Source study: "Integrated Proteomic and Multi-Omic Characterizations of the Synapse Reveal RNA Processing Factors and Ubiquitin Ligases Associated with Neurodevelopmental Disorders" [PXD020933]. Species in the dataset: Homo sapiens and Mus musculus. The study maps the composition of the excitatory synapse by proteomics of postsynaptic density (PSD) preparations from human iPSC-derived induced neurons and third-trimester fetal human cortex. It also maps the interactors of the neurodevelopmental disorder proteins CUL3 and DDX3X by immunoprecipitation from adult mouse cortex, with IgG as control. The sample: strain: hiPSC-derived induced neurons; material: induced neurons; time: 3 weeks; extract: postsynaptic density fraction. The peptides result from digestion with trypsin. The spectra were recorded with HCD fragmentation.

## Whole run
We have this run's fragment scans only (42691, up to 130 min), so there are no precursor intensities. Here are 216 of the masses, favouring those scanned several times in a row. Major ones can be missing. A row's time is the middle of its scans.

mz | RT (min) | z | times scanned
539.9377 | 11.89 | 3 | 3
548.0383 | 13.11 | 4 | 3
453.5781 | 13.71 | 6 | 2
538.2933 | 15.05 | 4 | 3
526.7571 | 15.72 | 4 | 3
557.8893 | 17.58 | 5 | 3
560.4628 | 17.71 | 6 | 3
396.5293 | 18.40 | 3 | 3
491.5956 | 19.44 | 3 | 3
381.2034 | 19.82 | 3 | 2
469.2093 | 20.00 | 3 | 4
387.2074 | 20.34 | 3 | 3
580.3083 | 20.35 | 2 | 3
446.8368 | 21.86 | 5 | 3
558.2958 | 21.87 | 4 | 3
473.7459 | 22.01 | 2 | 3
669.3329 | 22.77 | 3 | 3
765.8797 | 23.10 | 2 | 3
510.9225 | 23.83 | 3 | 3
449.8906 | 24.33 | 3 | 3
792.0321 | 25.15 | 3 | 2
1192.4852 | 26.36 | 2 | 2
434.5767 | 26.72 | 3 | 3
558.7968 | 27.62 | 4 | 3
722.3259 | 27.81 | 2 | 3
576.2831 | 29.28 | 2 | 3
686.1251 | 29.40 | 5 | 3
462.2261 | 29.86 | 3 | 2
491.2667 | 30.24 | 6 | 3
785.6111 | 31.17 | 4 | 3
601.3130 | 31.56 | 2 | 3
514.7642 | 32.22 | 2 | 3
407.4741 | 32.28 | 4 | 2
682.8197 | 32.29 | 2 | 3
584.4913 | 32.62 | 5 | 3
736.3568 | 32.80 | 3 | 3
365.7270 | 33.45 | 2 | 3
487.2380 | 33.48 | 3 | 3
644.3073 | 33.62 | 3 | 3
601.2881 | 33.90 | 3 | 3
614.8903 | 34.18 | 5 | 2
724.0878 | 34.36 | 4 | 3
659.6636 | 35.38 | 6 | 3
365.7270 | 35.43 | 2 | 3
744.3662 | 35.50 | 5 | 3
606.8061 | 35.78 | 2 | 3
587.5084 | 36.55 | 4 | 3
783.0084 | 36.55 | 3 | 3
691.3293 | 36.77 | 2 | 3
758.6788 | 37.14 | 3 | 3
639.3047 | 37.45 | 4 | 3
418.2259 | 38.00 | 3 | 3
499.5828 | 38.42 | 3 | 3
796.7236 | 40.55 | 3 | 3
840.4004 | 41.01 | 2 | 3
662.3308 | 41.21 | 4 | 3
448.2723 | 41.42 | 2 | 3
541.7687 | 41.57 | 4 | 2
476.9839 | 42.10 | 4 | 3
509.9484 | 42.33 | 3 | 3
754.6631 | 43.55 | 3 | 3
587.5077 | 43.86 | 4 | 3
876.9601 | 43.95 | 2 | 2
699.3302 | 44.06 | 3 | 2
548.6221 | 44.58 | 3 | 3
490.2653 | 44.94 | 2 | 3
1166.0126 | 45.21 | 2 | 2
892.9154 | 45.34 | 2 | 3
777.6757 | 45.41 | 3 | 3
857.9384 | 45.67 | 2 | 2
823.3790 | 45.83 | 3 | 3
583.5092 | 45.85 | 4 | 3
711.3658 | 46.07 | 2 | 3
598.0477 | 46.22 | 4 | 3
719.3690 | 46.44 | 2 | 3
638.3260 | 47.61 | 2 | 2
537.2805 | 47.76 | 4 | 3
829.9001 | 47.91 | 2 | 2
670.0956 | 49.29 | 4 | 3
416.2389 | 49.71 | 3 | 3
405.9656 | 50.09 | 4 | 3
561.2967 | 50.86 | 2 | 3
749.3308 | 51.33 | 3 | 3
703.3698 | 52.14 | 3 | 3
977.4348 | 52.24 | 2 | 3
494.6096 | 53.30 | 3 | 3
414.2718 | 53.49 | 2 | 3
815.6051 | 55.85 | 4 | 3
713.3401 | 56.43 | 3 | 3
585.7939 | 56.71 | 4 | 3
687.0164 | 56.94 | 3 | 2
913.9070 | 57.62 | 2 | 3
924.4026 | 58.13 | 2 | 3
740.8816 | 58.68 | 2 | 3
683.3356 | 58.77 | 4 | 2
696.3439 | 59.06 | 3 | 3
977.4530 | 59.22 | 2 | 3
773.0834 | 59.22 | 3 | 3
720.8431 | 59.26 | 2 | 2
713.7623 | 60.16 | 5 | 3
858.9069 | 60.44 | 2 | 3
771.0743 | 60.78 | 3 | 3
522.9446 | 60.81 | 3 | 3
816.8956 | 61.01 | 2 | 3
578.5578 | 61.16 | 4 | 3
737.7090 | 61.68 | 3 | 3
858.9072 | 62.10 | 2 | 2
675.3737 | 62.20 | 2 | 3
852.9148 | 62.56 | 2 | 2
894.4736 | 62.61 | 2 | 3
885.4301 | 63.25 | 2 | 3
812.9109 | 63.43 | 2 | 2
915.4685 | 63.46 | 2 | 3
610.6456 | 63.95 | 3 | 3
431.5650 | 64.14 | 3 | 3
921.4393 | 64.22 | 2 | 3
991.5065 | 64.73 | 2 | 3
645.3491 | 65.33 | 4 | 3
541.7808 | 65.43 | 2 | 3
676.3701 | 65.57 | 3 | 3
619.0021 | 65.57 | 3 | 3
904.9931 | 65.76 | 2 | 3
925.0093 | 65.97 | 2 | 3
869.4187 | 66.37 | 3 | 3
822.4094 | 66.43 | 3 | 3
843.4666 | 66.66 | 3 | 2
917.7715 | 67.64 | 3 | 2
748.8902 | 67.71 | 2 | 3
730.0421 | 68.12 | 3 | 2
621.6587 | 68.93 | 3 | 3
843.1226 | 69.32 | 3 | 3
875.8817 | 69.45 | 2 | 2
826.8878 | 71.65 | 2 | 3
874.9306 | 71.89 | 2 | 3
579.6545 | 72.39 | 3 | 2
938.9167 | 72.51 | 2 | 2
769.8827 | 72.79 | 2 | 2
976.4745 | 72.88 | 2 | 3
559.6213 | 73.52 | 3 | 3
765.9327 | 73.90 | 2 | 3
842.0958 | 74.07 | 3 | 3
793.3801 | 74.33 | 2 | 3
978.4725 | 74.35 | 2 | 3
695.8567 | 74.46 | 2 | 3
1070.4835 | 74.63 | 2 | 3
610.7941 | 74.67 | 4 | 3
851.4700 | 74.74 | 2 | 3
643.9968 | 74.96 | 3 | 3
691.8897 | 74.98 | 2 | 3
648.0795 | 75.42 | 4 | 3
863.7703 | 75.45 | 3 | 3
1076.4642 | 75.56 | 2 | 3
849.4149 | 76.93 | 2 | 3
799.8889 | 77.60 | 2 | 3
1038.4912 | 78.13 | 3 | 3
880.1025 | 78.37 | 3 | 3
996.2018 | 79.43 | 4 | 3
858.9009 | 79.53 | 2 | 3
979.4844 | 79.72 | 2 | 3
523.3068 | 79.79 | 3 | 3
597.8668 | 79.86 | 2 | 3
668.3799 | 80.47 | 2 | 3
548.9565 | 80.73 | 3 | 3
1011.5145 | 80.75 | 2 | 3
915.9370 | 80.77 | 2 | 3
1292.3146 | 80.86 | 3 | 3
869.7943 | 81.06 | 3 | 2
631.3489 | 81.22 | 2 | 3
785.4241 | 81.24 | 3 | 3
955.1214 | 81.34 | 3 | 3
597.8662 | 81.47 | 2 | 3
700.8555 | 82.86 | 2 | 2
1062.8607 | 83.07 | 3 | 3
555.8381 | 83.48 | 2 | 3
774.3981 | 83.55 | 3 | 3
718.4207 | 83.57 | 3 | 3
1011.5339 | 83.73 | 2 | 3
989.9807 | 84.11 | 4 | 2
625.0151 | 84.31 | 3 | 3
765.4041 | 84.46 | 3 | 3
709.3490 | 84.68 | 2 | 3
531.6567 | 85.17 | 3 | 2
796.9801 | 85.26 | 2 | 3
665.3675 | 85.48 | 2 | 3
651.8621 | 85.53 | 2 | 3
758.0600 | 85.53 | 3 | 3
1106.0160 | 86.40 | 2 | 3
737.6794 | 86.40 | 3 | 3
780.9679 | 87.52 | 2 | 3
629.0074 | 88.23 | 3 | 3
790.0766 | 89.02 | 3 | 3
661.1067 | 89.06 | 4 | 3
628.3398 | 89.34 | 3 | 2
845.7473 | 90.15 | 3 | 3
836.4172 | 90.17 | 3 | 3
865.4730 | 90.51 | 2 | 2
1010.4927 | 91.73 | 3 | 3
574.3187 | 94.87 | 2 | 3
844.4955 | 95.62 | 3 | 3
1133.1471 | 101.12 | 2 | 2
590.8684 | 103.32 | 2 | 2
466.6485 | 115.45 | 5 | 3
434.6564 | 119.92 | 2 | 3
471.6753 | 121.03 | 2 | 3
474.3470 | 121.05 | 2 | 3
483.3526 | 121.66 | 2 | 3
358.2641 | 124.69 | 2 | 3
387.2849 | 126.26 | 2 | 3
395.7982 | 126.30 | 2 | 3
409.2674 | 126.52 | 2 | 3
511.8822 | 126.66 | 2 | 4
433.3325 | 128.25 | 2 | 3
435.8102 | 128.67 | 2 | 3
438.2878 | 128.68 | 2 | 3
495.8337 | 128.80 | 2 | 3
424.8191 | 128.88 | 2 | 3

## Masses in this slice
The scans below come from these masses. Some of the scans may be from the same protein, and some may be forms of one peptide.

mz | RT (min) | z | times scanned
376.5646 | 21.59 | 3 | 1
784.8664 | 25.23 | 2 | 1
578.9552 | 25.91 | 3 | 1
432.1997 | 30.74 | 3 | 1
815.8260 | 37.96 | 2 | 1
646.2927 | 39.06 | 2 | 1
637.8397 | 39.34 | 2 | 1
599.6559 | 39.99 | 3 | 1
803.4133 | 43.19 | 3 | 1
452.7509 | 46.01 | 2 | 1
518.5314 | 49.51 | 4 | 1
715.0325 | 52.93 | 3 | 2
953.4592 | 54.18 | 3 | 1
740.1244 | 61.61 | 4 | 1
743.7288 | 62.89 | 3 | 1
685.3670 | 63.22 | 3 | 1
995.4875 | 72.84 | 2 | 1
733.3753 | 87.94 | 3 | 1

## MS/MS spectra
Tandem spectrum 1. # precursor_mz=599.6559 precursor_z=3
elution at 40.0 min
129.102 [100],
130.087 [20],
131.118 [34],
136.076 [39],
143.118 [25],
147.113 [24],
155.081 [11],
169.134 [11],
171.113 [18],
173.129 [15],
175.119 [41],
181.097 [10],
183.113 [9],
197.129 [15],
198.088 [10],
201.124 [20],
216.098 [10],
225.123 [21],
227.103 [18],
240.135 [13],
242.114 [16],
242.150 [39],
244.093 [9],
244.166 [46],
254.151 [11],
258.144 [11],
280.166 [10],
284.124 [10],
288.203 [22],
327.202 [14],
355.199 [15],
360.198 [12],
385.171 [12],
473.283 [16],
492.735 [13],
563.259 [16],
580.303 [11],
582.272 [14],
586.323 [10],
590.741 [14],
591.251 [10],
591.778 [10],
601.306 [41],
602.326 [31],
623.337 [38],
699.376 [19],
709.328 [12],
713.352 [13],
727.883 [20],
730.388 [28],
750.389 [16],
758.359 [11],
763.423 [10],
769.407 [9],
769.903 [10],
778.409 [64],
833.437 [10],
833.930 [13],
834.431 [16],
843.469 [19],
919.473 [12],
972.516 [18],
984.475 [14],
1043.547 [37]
Labelled peaks:
| m/z | ion |
|---|---|
| 175.119 | y1 +R |
| 360.198 | y3 +NA |
| 473.283 | y4 +L |
| 602.326 | y5 +E |
| 730.388 | y6 +Q |
| 843.469 | y7 +L |
| 972.516 | y8 +E |
| 1043.547 | y9 +A |
| 586.323 | y10²⁺ +K |
| 699.376 | y12²⁺ +PE |
| 727.883 | y13²⁺ +G |
| 778.409 | y14²⁺ +T |
| 242.150 | b2 +LQ |
| 713.352 | y6-NH3 |
| 769.407 | y14-H2O²⁺ |
| 769.903 | y14-NH3²⁺ |
| 833.437 | y15-H2O²⁺ |
| 833.930 | y15-NH3²⁺ |
| 225.123 | b2-NH3 |
| 284.124 | int. GPE |
| 355.199 | int. PEK |
| 385.171 | int. TGPE |
| 834.431 | y15-NH3²⁺+i |
Leading candidate: LQTGPEKAELQELNAR
Reliability: almost certain, 99%
Not ruled out: nothing close
From: Synemin (SYNM, O15061)

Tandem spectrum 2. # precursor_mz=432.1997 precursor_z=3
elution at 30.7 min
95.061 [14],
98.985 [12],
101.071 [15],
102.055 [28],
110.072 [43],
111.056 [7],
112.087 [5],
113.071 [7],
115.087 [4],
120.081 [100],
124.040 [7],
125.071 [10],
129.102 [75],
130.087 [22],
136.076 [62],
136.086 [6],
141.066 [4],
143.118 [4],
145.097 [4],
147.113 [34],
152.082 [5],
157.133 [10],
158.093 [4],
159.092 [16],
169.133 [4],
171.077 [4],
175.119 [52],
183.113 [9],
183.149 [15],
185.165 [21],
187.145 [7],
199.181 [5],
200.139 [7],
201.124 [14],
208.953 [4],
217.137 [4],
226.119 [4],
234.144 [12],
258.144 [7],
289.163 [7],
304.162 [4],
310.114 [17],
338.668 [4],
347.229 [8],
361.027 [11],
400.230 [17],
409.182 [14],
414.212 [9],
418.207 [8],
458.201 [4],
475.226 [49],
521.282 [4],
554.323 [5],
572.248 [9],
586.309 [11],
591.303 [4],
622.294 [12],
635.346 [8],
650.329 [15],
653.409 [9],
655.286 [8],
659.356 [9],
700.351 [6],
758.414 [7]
Labelled peaks:
| m/z | ion |
|---|---|
| 175.119 | y1 +R |
| 418.207 | y3 +QD |
| 475.226 | y4 +G |
| 622.294 | y5 +F |
| 310.114 | b3 +DGH |
| 409.182 | b4 +V |
| 572.248 | b5 +Y |
| 158.093 | y1-NH3 |
| 458.201 | y4-NH3 |
| 655.286 | b6-H2O |
| 101.071 | imm. Q |
| 110.072 | imm. H |
| 112.087 | imm. R-NH3 |
| 120.081 | imm. F |
| 136.076 | imm. Y |
Leading candidate: DGHVYTFGQDR
Reliability: almost certain, 99%
Not ruled out: nothing close
From: Probable E3 ubiquitin-protein ligase HERC1 (HERC1, Q15751)

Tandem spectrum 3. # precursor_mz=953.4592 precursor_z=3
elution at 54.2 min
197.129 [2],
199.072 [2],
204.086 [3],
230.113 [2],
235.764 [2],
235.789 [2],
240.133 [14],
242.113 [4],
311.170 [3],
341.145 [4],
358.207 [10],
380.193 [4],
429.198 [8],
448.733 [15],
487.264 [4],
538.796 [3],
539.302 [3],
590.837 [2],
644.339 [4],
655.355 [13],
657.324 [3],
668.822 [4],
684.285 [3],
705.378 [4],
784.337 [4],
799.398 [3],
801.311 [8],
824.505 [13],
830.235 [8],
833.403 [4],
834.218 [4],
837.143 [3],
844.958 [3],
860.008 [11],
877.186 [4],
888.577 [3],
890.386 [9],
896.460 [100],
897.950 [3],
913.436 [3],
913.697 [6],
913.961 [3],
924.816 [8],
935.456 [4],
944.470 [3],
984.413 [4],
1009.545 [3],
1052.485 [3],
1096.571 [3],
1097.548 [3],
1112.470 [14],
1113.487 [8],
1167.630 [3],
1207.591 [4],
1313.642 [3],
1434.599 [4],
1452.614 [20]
Labelled peaks:
| m/z | ion |
|---|---|
| 487.264 | y4 |
| 655.355 | y6 +PA |
| 799.398 | y8 +GS |
| 896.460 | y9 +P |
| 448.733 | y9²⁺ |
| 1009.545 | y10 +L |
| 1096.571 | y11 +S |
| 1167.630 | y12 +A |
| 429.198 | b4 |
| 784.337 | b7 +PEE |
| 984.413 | b9 +EA |
| 1112.470 | b10 +Q |
| 1452.614 | b14 |
| 1434.599 | b14-H2O |
| 230.113 | int. AAS |
| 240.133 | int. APA |
| 242.113 | int. PGS |
| 311.170 | int. APAA |
| 341.145 | int. GPDA |
| 684.285 | int. PEEEAQ |
Leading candidate: LGEEPEEEAQGPDAPAAASLPGSPAPSQR
Reliability: highly likely, 90%
Not ruled out: nothing close
From: Formin-2 (FMN2, Q9NZ56)

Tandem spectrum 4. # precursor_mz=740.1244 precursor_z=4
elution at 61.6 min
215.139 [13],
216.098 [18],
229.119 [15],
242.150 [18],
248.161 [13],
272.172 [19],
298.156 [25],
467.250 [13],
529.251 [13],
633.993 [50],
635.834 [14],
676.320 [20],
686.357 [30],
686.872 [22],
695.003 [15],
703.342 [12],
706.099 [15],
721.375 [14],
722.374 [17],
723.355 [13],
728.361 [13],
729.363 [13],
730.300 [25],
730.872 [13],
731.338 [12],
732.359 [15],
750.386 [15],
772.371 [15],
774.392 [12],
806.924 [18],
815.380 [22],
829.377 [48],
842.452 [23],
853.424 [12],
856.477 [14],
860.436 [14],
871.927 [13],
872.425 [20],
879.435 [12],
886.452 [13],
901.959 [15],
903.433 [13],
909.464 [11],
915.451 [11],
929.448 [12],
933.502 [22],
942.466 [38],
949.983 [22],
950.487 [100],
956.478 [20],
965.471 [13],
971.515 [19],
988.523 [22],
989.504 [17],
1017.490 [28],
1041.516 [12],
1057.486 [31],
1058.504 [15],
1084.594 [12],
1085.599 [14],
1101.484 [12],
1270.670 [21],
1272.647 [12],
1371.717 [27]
Labelled peaks:
| m/z | ion |
|---|---|
| 248.161 | y2 +TK |
| 856.477 | y8 |
| 971.515 | y9 +D |
| 1084.594 | y10 +L |
| 1270.670 | y12 +GE |
| 635.834 | y12²⁺ |
| 1371.717 | y13 +T |
| 686.357 | y13²⁺ |
| 750.386 | y14²⁺ +Q |
| 806.924 | y15²⁺ +L |
| 842.452 | y16²⁺ +A |
| 949.983 | y18²⁺ +SQ |
| 730.300 | b8 |
| 829.377 | b9 +V |
| 942.466 | b10 +L |
| 1057.486 | b11 +D |
| 529.251 | b11²⁺ |
| 871.927 | b18²⁺ |
| 903.433 | b27³⁺ |
| 872.425 | b18²⁺+i |
| 950.487 | y18²⁺+i |
| 1085.599 | y10+i |
Leading candidate: GAGGSREDVLDSQALQTGELDSAHSLLTK selected as M+2
Reliability: highly likely, 95%
Not ruled out: nothing close
From: Formin-2 (FMN2, Q9NZ56)

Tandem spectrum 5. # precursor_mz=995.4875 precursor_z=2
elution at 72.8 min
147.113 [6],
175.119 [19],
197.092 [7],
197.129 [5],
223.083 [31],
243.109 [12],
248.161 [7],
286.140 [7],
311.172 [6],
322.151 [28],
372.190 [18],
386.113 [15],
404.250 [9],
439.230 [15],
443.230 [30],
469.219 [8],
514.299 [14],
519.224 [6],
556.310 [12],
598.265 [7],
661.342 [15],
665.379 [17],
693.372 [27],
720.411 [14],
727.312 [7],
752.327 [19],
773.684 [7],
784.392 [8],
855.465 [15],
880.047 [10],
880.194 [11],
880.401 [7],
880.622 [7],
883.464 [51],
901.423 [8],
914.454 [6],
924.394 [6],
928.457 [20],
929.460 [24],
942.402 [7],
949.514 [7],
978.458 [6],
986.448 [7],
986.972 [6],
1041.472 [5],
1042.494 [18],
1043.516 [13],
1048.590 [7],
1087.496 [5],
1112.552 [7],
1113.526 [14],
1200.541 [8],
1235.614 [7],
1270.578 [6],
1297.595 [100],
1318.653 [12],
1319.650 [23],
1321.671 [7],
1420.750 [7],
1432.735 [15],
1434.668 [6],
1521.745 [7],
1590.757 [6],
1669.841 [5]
Labelled peaks:
| m/z | ion |
|---|---|
| 147.113 | y1 +K |
| 720.411 | y6 |
| 949.514 | y9 +AGT |
| 1048.590 | y10 +V |
| 1521.745 | y14 |
| 223.083 | b2 +(+27.99)-GH |
| 322.151 | b3 +V |
| 469.219 | b4 +F |
| 598.265 | b5 +E |
| 727.312 | b6 +E |
| 942.402 | b8 +SQ |
| 1041.472 | b9 +V |
| 1270.578 | b12 +AGT |
| 924.394 | b8-H2O |
| 986.972 | precursor-NH3²⁺ |
Leading candidate: (+27.99)-GHVFEESQVAGTPMFVVK
Reliability: more likely than not, 80%
Not ruled out: nothing close
From: Elongation factor 2 (EEF2, P13639), if the peptide is right

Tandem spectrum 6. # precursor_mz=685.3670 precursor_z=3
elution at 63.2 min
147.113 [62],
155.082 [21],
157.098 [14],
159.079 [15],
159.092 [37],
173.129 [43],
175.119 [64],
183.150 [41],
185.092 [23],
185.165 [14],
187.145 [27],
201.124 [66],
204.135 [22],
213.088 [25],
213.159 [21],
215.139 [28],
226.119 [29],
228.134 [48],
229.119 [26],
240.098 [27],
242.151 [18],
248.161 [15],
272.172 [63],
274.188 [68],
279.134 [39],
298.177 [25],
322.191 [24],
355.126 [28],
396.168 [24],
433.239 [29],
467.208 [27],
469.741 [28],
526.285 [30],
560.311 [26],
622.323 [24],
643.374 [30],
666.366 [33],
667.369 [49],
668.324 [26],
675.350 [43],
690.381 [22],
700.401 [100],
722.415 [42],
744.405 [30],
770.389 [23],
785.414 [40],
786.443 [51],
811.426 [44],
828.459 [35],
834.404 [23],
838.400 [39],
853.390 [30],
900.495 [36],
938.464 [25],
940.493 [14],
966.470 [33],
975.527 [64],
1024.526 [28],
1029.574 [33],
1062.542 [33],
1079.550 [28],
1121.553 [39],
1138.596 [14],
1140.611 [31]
Labelled peaks:
| m/z | ion |
|---|---|
| 147.113 | y1 +K |
| 204.135 | y2 +G |
| 433.239 | y5 +SAA |
| 643.374 | y7 +PI |
| 322.191 | y7²⁺ |
| 700.401 | y8 +G |
| 828.459 | y9 +Q |
| 975.527 | y10 +F |
| 396.168 | b3 +(-17.03)-QFH |
| 467.208 | b4 +A |
| 853.390 | b7 +EKE |
| 966.470 | b8 +I |
| 1079.550 | b9 +I |
| 811.426 | b14²⁺ |
| 1062.542 | b9-NH3 |
| 298.177 | int. PIS |
Leading candidate: (-17.03)-QFHAEKEIIFQGPISAAGK
Reliability: highly likely, 90%
Not ruled out: nothing close
From: Synemin (SYNM, O15061)

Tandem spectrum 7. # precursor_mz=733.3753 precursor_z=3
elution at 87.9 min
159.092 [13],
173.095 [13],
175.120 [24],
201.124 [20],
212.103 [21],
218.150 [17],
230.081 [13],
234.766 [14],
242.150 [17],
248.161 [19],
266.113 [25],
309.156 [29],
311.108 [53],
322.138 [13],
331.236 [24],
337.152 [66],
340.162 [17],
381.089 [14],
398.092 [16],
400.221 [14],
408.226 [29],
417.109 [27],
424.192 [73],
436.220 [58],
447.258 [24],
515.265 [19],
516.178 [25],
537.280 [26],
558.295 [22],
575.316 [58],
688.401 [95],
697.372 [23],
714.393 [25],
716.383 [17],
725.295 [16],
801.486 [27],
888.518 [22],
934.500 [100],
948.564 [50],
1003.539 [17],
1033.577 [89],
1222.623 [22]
Labelled peaks: none
Leading candidate: no confident match

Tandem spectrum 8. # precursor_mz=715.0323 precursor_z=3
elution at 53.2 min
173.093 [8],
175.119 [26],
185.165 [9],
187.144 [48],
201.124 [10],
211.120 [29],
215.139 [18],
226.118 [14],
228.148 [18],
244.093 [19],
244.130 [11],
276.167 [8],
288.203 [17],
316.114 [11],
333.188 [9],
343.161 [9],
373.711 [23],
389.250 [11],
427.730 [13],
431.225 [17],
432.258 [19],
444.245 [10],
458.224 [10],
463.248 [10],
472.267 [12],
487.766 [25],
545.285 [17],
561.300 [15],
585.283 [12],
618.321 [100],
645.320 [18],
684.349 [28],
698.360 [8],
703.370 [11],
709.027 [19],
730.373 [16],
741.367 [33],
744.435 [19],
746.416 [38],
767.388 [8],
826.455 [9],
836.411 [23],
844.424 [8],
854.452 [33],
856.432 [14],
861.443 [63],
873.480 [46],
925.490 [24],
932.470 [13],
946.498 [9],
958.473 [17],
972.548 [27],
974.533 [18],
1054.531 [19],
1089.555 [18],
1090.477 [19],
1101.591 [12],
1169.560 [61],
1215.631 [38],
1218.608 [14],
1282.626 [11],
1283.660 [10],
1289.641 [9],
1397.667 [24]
Labelled peaks:
| m/z | ion |
|---|---|
| 175.119 | y1 +R |
| 333.188 | y3 +SA |
| 432.258 | y4 +V |
| 561.300 | y5 +E |
| 618.321 | y6 +G |
| 746.416 | y7 +K |
| 373.711 | y7²⁺ |
| 861.443 | y8 +D |
| 431.225 | y8²⁺ |
| 974.533 | y9 +I |
| 487.766 | y9²⁺ |
| 1089.555 | y10 +D |
| 545.285 | y10²⁺ |
| 1218.608 | y11 +E |
| 1289.641 | y12 +A |
| 645.320 | y12²⁺ |
| 730.373 | y14²⁺ +GL |
| 836.411 | y16²⁺ +PD |
| 958.473 | y18²⁺ +PF |
| 228.148 | b2 +AR |
| 472.267 | b4 +PF |
| 684.349 | b6 +PD |
| 741.367 | b7 +G |
| 854.452 | b8 +L |
| 427.730 | b8²⁺ |
| 925.490 | b9 +A |
| 463.248 | b9²⁺ |
| 1054.531 | b10 +E |
| 1169.560 | b11 +D |
| 585.283 | b11²⁺ |
| 1397.667 | b13 +ID |
| 844.424 | y8-NH3 |
| 211.120 | b2-NH3 |
| 826.455 | a8 |
| 709.027 | precursor-H2O³⁺ |
| 244.130 | int. DK |
| 316.114 | int. AED |
Leading candidate: ARPFPDGLAEDIDKGEVSAR
Reliability: almost certain, 99%
Not ruled out: nothing close
From: Elongation factor 2 (EEF2, P13639)

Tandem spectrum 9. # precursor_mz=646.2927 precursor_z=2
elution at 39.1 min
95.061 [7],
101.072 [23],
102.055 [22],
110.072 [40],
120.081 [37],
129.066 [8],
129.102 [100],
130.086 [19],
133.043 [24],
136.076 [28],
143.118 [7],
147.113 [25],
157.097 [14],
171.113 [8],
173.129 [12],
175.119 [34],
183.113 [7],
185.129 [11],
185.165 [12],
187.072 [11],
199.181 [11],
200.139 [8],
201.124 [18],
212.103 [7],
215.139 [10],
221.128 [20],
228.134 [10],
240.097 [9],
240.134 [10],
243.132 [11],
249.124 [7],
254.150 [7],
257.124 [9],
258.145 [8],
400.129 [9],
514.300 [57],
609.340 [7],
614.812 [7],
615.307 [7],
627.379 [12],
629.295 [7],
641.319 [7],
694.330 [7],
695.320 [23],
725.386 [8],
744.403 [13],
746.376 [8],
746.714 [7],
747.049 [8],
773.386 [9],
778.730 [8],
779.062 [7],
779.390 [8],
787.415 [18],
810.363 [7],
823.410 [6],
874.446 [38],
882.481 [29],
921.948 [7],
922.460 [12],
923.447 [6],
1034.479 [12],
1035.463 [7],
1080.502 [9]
Labelled peaks:
| m/z | ion |
|---|---|
| 175.119 | y1 +R |
| 514.300 | y4 +PLE |
| 627.379 | y5 +L |
| 787.415 | y6 +C(+57.02) |
| 874.446 | y7 +S |
| 1034.479 | y8 +C(+57.02) |
| 187.072 | b2 +EG |
| 240.097 | b3-H2O |
| 400.129 | b4-H2O |
| 102.055 | a1 |
| 133.043 | imm. C(cam) |
Leading candidate: EGAC(+57.02)SC(+57.02)LPLER
Reliability: almost certain, 99%
Not ruled out: nothing close
From: Serine/threonine-protein kinase LMTK3 (LMTK3, Q96Q04)

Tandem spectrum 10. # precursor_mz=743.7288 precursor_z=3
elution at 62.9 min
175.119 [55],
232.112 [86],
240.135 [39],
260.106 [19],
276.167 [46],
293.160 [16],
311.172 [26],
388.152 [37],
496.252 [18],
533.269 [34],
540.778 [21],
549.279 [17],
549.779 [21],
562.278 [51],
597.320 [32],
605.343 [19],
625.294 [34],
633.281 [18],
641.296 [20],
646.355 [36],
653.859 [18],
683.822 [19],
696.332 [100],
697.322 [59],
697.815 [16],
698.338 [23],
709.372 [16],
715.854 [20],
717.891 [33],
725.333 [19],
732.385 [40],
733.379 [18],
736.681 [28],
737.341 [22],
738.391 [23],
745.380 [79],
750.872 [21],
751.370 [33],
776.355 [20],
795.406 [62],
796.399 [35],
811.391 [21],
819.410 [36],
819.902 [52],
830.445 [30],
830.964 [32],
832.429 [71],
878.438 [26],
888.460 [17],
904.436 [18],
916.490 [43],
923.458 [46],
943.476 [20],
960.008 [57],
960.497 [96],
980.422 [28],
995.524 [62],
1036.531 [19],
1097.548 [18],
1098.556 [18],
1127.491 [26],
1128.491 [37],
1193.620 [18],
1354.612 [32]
Labelled peaks:
| m/z | ion |
|---|---|
| 175.119 | y1 +R |
| 496.252 | y4 +SAY |
| 625.294 | y5 +E |
| 696.332 | y6 +A |
| 795.406 | y7 +V |
| 923.458 | y8 +Q |
| 916.490 | y17²⁺ |
| 960.008 | y18²⁺ +S |
| 995.524 | y19²⁺ +A |
| 240.135 | b2 +(-17.03)-QK |
| 311.172 | b3 +A |
| 540.778 | b11²⁺ |
| 1193.620 | b12 +L |
| 597.320 | b12²⁺ |
| 653.859 | b13²⁺ +L |
| 717.891 | b14²⁺ +Q |
| 293.160 | b3-H2O |
| 709.372 | b14-NH3²⁺ |
Leading candidate: (-17.03)-QKASGDSARPVLLQVAESAYR
Reliability: almost certain, 99%
Not ruled out: nothing close
From: Electrogenic aspartate/glutamate antiporter SLC25A13, mitochondrial (SLC25A13, Q9UJS0)

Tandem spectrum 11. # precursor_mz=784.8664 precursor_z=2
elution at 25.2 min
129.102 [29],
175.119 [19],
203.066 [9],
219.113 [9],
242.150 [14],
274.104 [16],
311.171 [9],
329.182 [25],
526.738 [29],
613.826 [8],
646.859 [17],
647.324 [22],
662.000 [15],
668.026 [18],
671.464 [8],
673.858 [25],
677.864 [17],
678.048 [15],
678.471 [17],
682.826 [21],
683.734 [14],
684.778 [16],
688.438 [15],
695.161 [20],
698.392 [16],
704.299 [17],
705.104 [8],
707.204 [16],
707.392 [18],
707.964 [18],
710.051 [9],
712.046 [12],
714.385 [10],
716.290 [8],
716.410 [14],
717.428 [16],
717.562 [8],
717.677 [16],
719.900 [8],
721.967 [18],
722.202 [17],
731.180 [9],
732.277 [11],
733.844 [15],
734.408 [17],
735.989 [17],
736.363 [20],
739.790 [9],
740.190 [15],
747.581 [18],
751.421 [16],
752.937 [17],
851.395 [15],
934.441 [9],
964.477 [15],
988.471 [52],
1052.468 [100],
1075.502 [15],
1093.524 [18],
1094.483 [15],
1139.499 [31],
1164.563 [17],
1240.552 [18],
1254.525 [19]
Labelled peaks:
| m/z | ion |
|---|---|
| 175.119 | y1 +R |
| 1052.468 | y10 |
| 526.738 | y10²⁺ |
| 1139.499 | y11 +S |
| 1240.552 | y12 +T |
| 242.150 | b3 +AGL |
| 329.182 | b4 +S |
| 988.471 | y10-CH4SO |
| 1075.502 | y11-CH4SO |
| 311.171 | b4-H2O |
Leading candidate: AGLSTSPSAM(+15.99)ASTSER
Reliability: highly likely, 90%
Not ruled out: nothing close
From: Probable E3 ubiquitin-protein ligase HERC1 (HERC1, Q15751)

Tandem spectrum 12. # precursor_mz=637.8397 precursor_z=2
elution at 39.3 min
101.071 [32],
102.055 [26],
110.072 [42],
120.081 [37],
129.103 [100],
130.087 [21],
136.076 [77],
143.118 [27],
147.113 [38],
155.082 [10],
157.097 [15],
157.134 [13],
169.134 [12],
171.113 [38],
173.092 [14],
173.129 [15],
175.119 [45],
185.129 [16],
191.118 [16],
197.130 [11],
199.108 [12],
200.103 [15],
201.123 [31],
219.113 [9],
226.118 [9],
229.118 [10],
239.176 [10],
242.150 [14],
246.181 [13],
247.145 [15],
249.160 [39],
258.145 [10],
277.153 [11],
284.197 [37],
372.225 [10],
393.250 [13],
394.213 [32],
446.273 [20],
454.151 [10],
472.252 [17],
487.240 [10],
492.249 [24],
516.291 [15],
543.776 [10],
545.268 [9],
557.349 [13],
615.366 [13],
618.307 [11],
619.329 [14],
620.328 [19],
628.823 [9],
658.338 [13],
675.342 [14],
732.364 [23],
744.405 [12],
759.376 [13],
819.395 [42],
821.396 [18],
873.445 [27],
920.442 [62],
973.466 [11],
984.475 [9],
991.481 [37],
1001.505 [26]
Labelled peaks:
| m/z | ion |
|---|---|
| 175.119 | y1 +R |
| 446.273 | y4 +GTI |
| 675.342 | y6 +ND |
| 732.364 | y7 +G |
| 819.395 | y8 +S |
| 920.442 | y9 +T |
| 991.481 | y10 +A |
| 171.113 | b2 +GL |
| 284.197 | b3 +L |
| 372.225 | y3-NH3 |
| 973.466 | y10-H2O |
| 487.240 | y10-H2O²⁺ |
| 543.776 | y11-H2O²⁺ |
| 143.118 | a2 |
Leading candidate: GLLATSGNDGTIR
Reliability: almost certain, 99%
Not ruled out: nothing close
From: Probable E3 ubiquitin-protein ligase HERC1 (HERC1, Q15751)

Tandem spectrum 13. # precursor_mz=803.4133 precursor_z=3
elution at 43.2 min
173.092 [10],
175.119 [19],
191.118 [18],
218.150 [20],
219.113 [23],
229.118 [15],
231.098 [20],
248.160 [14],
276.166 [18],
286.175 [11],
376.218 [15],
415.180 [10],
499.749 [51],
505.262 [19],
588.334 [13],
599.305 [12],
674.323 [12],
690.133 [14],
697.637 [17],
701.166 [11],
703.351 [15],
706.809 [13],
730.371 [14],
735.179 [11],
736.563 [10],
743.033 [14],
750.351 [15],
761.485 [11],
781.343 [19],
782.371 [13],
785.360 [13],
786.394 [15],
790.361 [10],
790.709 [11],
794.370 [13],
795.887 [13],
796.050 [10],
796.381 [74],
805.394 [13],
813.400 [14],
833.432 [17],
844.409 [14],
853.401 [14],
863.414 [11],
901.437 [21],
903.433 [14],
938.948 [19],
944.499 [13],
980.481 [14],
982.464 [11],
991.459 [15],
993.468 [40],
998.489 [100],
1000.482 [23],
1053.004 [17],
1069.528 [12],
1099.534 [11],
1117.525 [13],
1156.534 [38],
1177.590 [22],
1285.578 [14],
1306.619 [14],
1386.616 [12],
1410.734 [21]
Labelled peaks:
| m/z | ion |
|---|---|
| 218.150 | y2 +AK |
| 730.371 | y8 |
| 844.409 | y10 +GG |
| 901.437 | y11 +G |
| 998.489 | y12 +P |
| 499.749 | y12²⁺ |
| 1069.528 | y13 +A |
| 229.118 | b2 +LD |
| 1410.734 | b16 |
| 980.481 | y12-H2O |
Leading candidate: LDLGSGGRAPVGTGTAPGGGPGSGVDAK
Reliability: highly likely, 90%
Not ruled out: nothing close
From: Serine/threonine-protein kinase LMTK3 (LMTK3, Q96Q04)
Likely co-fragmented peptide: FATEYC(+57.02)NTIEGTAK [z=2] - b2 219.113, y4 376.218, y5 505.262, y8 833.432, y9 993.468, y10 1156.534, y11 1285.578, y12 1386.616

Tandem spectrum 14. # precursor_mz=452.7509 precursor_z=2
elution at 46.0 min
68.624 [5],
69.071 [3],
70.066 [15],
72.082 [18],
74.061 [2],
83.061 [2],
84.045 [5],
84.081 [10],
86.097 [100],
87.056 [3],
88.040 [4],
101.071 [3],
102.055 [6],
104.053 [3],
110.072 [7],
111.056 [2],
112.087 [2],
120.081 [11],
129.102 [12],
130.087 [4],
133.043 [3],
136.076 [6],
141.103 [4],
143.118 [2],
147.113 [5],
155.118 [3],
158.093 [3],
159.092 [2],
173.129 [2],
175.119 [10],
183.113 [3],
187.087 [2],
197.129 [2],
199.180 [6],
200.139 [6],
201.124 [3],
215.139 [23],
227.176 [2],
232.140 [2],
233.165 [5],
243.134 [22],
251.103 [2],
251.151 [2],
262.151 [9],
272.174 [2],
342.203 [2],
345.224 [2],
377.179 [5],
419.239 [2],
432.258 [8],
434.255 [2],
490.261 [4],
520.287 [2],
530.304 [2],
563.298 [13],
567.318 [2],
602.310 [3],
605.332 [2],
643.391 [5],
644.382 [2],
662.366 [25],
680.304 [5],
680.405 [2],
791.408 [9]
Labelled peaks:
| m/z | ion |
|---|---|
| 175.119 | y1 +R |
| 232.140 | y2 +G |
| 345.224 | y3 +L |
| 432.258 | y4 +S |
| 563.298 | y5 +M |
| 662.366 | y6 +V |
| 791.408 | y7 +E |
| 243.134 | b2 +IE |
| 342.203 | b3 +V |
| 158.093 | y1-NH3 |
| 215.139 | a2 |
| 173.129 | int. SL-CO |
| 183.113 | int. SL-H2O |
| 201.124 | int. SL |
| 72.082 | imm. V |
| 84.045 | imm. E-H2O |
| 86.097 | imm. L/I |
| 102.055 | imm. E |
| 104.053 | imm. M |
| 112.087 | imm. R-NH3 |
Leading candidate: IEVMSLGR
Reliability: almost certain, 99%
Not ruled out: nothing close
From: Tomoregulin-2 (TMEFF2, Q9UIK5)

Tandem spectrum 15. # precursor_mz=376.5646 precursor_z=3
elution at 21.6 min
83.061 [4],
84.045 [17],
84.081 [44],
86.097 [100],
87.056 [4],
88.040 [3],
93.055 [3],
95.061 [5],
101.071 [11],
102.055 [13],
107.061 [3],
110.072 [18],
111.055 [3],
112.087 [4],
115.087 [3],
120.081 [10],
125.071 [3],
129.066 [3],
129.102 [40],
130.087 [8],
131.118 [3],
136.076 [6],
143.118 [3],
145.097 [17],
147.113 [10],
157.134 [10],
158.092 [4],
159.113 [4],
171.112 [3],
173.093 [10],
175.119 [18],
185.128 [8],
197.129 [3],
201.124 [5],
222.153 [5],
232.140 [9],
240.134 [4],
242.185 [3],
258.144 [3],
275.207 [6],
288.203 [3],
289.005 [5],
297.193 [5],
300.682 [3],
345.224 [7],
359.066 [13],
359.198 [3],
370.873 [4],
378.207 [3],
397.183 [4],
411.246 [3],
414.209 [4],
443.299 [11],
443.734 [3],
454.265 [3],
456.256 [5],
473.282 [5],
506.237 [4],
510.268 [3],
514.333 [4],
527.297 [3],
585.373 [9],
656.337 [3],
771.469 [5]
Labelled peaks:
| m/z | ion |
|---|---|
| 147.113 | y1 +K |
| 275.207 | y2 +K |
| 443.299 | y4 +PA |
| 222.153 | y4²⁺ |
| 514.333 | y5 +A |
| 585.373 | y6 +A |
| 771.469 | y8 +SV |
| 173.093 | b2 +TA |
| 129.102 | y1-H2O |
| 130.087 | y1-NH3 |
| 145.097 | a2 |
| 240.134 | int. AAP |
| 258.144 | int. ASV |
| 297.193 | int. PAK |
| 84.081 | imm. K-NH3 |
| 86.097 | imm. L/I |
Leading candidate: TALASVAAPAKK
Reliability: almost certain, 99%
Not ruled out: nothing close
From: Formin-2 (FMN2, Q9NZ56)
Likely co-fragmented peptide: QRELEQLGR [z=3] - y1 175.119, y2 232.140, y3 345.224, b3 414.209, y4 473.282, b4 527.297, b5 656.337

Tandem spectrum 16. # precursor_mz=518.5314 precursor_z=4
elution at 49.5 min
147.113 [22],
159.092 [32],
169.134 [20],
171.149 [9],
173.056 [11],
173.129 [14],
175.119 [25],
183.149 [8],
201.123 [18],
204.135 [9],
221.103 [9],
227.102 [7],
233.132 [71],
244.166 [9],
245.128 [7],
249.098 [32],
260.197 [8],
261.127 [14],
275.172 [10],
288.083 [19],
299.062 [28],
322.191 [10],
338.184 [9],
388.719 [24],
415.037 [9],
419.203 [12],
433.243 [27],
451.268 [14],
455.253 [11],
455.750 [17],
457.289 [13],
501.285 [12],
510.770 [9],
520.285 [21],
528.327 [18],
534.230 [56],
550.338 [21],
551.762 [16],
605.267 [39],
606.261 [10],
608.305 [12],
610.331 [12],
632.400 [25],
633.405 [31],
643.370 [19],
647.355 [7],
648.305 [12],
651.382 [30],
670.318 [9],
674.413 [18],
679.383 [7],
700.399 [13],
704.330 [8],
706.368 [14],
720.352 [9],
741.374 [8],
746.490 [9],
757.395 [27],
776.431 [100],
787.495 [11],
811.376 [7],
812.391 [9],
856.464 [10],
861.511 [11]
Relative to scan 6, the neutral mass is about 17.02 Da heavier. Shared peaks include scan 6's y1, y2, y5, y7, y7²⁺ and y8.
Labelled peaks:
| m/z | ion |
|---|---|
| 147.113 | y1 +K |
| 204.135 | y2 +G |
| 275.172 | y3 +A |
| 433.243 | y5 +SA |
| 643.370 | y7 +PI |
| 322.191 | y7²⁺ |
| 700.399 | y8 +G |
| 741.374 | b6 |
Leading candidate: QFHAEKEIIFQGPISAAGK
Reliability: highly likely, 90%
Not ruled out: nothing close
From: Synemin (SYNM, O15061)

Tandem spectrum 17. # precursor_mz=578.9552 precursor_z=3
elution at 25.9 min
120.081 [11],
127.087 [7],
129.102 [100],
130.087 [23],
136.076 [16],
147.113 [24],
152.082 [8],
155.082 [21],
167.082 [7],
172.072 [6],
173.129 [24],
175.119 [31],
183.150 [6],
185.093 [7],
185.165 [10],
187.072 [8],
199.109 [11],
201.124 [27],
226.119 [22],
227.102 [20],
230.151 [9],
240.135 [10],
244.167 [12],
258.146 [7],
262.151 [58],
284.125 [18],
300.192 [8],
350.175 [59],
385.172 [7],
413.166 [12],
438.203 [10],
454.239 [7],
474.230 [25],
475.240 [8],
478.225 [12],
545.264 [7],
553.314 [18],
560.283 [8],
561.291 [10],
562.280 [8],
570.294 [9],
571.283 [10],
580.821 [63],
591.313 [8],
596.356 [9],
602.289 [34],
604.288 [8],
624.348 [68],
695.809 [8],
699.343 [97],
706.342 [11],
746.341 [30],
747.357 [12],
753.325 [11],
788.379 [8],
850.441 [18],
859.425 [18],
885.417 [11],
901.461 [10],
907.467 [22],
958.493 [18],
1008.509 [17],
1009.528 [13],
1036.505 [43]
Labelled peaks:
| m/z | ion |
|---|---|
| 175.119 | y1 +R |
| 262.151 | y2 +S |
| 474.230 | y4 +PD |
| 545.264 | y5 +A |
| 602.289 | y6 +G |
| 699.343 | y7 +P |
| 350.175 | y7²⁺ |
| 454.239 | b4 |
| 553.314 | b5 +V |
| 624.348 | b6 +A |
| 850.441 | b8 +PE |
| 907.467 | b9 +G |
| 1036.505 | b10 +E |
| 596.356 | a6 |
| 1008.509 | a10 |
| 226.119 | int. PGA |
| 284.125 | int. PEG |
| 413.166 | int. PEGE |
Leading candidate: ARPEVAPEGEPGAPDSR
Reliability: almost certain, 99%
Not ruled out: nothing close
From: Serine/threonine-protein kinase LMTK3 (LMTK3, Q96Q04)

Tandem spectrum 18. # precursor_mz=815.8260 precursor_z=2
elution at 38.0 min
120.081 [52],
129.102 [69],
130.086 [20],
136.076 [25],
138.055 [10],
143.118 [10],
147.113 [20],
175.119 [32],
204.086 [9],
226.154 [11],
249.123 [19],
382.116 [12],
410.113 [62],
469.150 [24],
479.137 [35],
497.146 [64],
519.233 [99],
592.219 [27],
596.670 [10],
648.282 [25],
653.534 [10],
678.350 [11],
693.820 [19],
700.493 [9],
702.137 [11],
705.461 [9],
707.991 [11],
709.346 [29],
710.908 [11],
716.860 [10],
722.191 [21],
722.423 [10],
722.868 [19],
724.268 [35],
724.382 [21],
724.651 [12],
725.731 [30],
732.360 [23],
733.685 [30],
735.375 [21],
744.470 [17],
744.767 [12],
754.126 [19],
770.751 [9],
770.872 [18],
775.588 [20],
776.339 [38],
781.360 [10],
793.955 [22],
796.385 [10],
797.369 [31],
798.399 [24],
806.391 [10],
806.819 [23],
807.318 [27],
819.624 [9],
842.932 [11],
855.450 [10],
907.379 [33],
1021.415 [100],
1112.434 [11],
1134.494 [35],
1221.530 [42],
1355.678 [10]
Labelled peaks:
| m/z | ion |
|---|---|
| 175.119 | y1 +R |
| 519.233 | y4 +PSC(+57.02) |
| 648.282 | y5 +E |
| 776.339 | y6 +Q |
| 907.379 | y7 +M |
| 1021.415 | y8 +N |
| 1134.494 | y9 +I |
| 1221.530 | y10 +S |
| 410.113 | b3 +C(+39.99)EH |
| 497.146 | b4 +S |
| 724.268 | b6 +IN |
| 1112.434 | b9 +MQE |
| 479.137 | b4-H2O |
| 592.219 | b5-H2O |
| 382.116 | a3 |
| 469.150 | a4 |
| 806.819 | precursor-H2O²⁺ |
| 807.318 | precursor-NH3²⁺ |
Leading candidate: C(+39.99)EHSINMQEPSC(+57.02)R
Reliability: more likely than not, 70%
Not ruled out: nothing close
From: Tomoregulin-2 (TMEFF2, Q9UIK5), if the peptide is right

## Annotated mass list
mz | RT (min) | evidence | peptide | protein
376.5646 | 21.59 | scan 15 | TALASVAAPAKK | FMN2
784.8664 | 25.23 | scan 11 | AGLSTSPSAM(+15.99)ASTSER | HERC1
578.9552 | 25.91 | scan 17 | ARPEVAPEGEPGAPDSR | LMTK3
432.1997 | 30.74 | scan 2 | DGHVYTFGQDR | HERC1
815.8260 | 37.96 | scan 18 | C(+39.99)EHSINMQEPSC(+57.02)R (uncertain) | TMEFF2, if the peptide is right
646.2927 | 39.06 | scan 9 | EGAC(+57.02)SC(+57.02)LPLER | LMTK3
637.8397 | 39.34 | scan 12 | GLLATSGNDGTIR | HERC1
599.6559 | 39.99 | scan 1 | LQTGPEKAELQELNAR | SYNM
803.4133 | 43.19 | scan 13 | LDLGSGGRAPVGTGTAPGGGPGSGVDAK | LMTK3
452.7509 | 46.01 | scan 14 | IEVMSLGR | TMEFF2
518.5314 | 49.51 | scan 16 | QFHAEKEIIFQGPISAAGK | SYNM
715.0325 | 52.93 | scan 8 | ARPFPDGLAEDIDKGEVSAR | EEF2
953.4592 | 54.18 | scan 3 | LGEEPEEEAQGPDAPAAASLPGSPAPSQR | FMN2
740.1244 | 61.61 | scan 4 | GAGGSREDVLDSQALQTGELDSAHSLLTK selected as M+2 | FMN2
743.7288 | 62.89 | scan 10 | (-17.03)-QKASGDSARPVLLQVAESAYR | SLC25A13
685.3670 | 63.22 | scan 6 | (-17.03)-QFHAEKEIIFQGPISAAGK | SYNM
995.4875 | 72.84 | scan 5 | (+27.99)-GHVFEESQVAGTPMFVVK (uncertain) | EEF2, if the peptide is right
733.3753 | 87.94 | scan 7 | not assigned | -

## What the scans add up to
- Scans 1, 6 and 16: 2 peptides of Synemin (SYNM, O15061). These scans cover residues 6-21 and 1227-1245 of its 1565 residues.
- Scans 2, 11 and 12: 3 peptides of Probable E3 ubiquitin-protein ligase HERC1 (HERC1, Q15751). These scans cover residues 3233-3248, 3441-3453 and 4257-4267 of its 4861 residues.
- Scans 3, 4 and 15: 3 peptides of Formin-2 (FMN2, Q9NZ56). These scans cover residues 89-117, 378-406 and 457-468 of its 1722 residues.
- Scans 9, 13 and 17: 3 peptides of Serine/threonine-protein kinase LMTK3 (LMTK3, Q96Q04). These scans cover residues 675-685, 1107-1134 and 1168-1184 of its 1460 residues.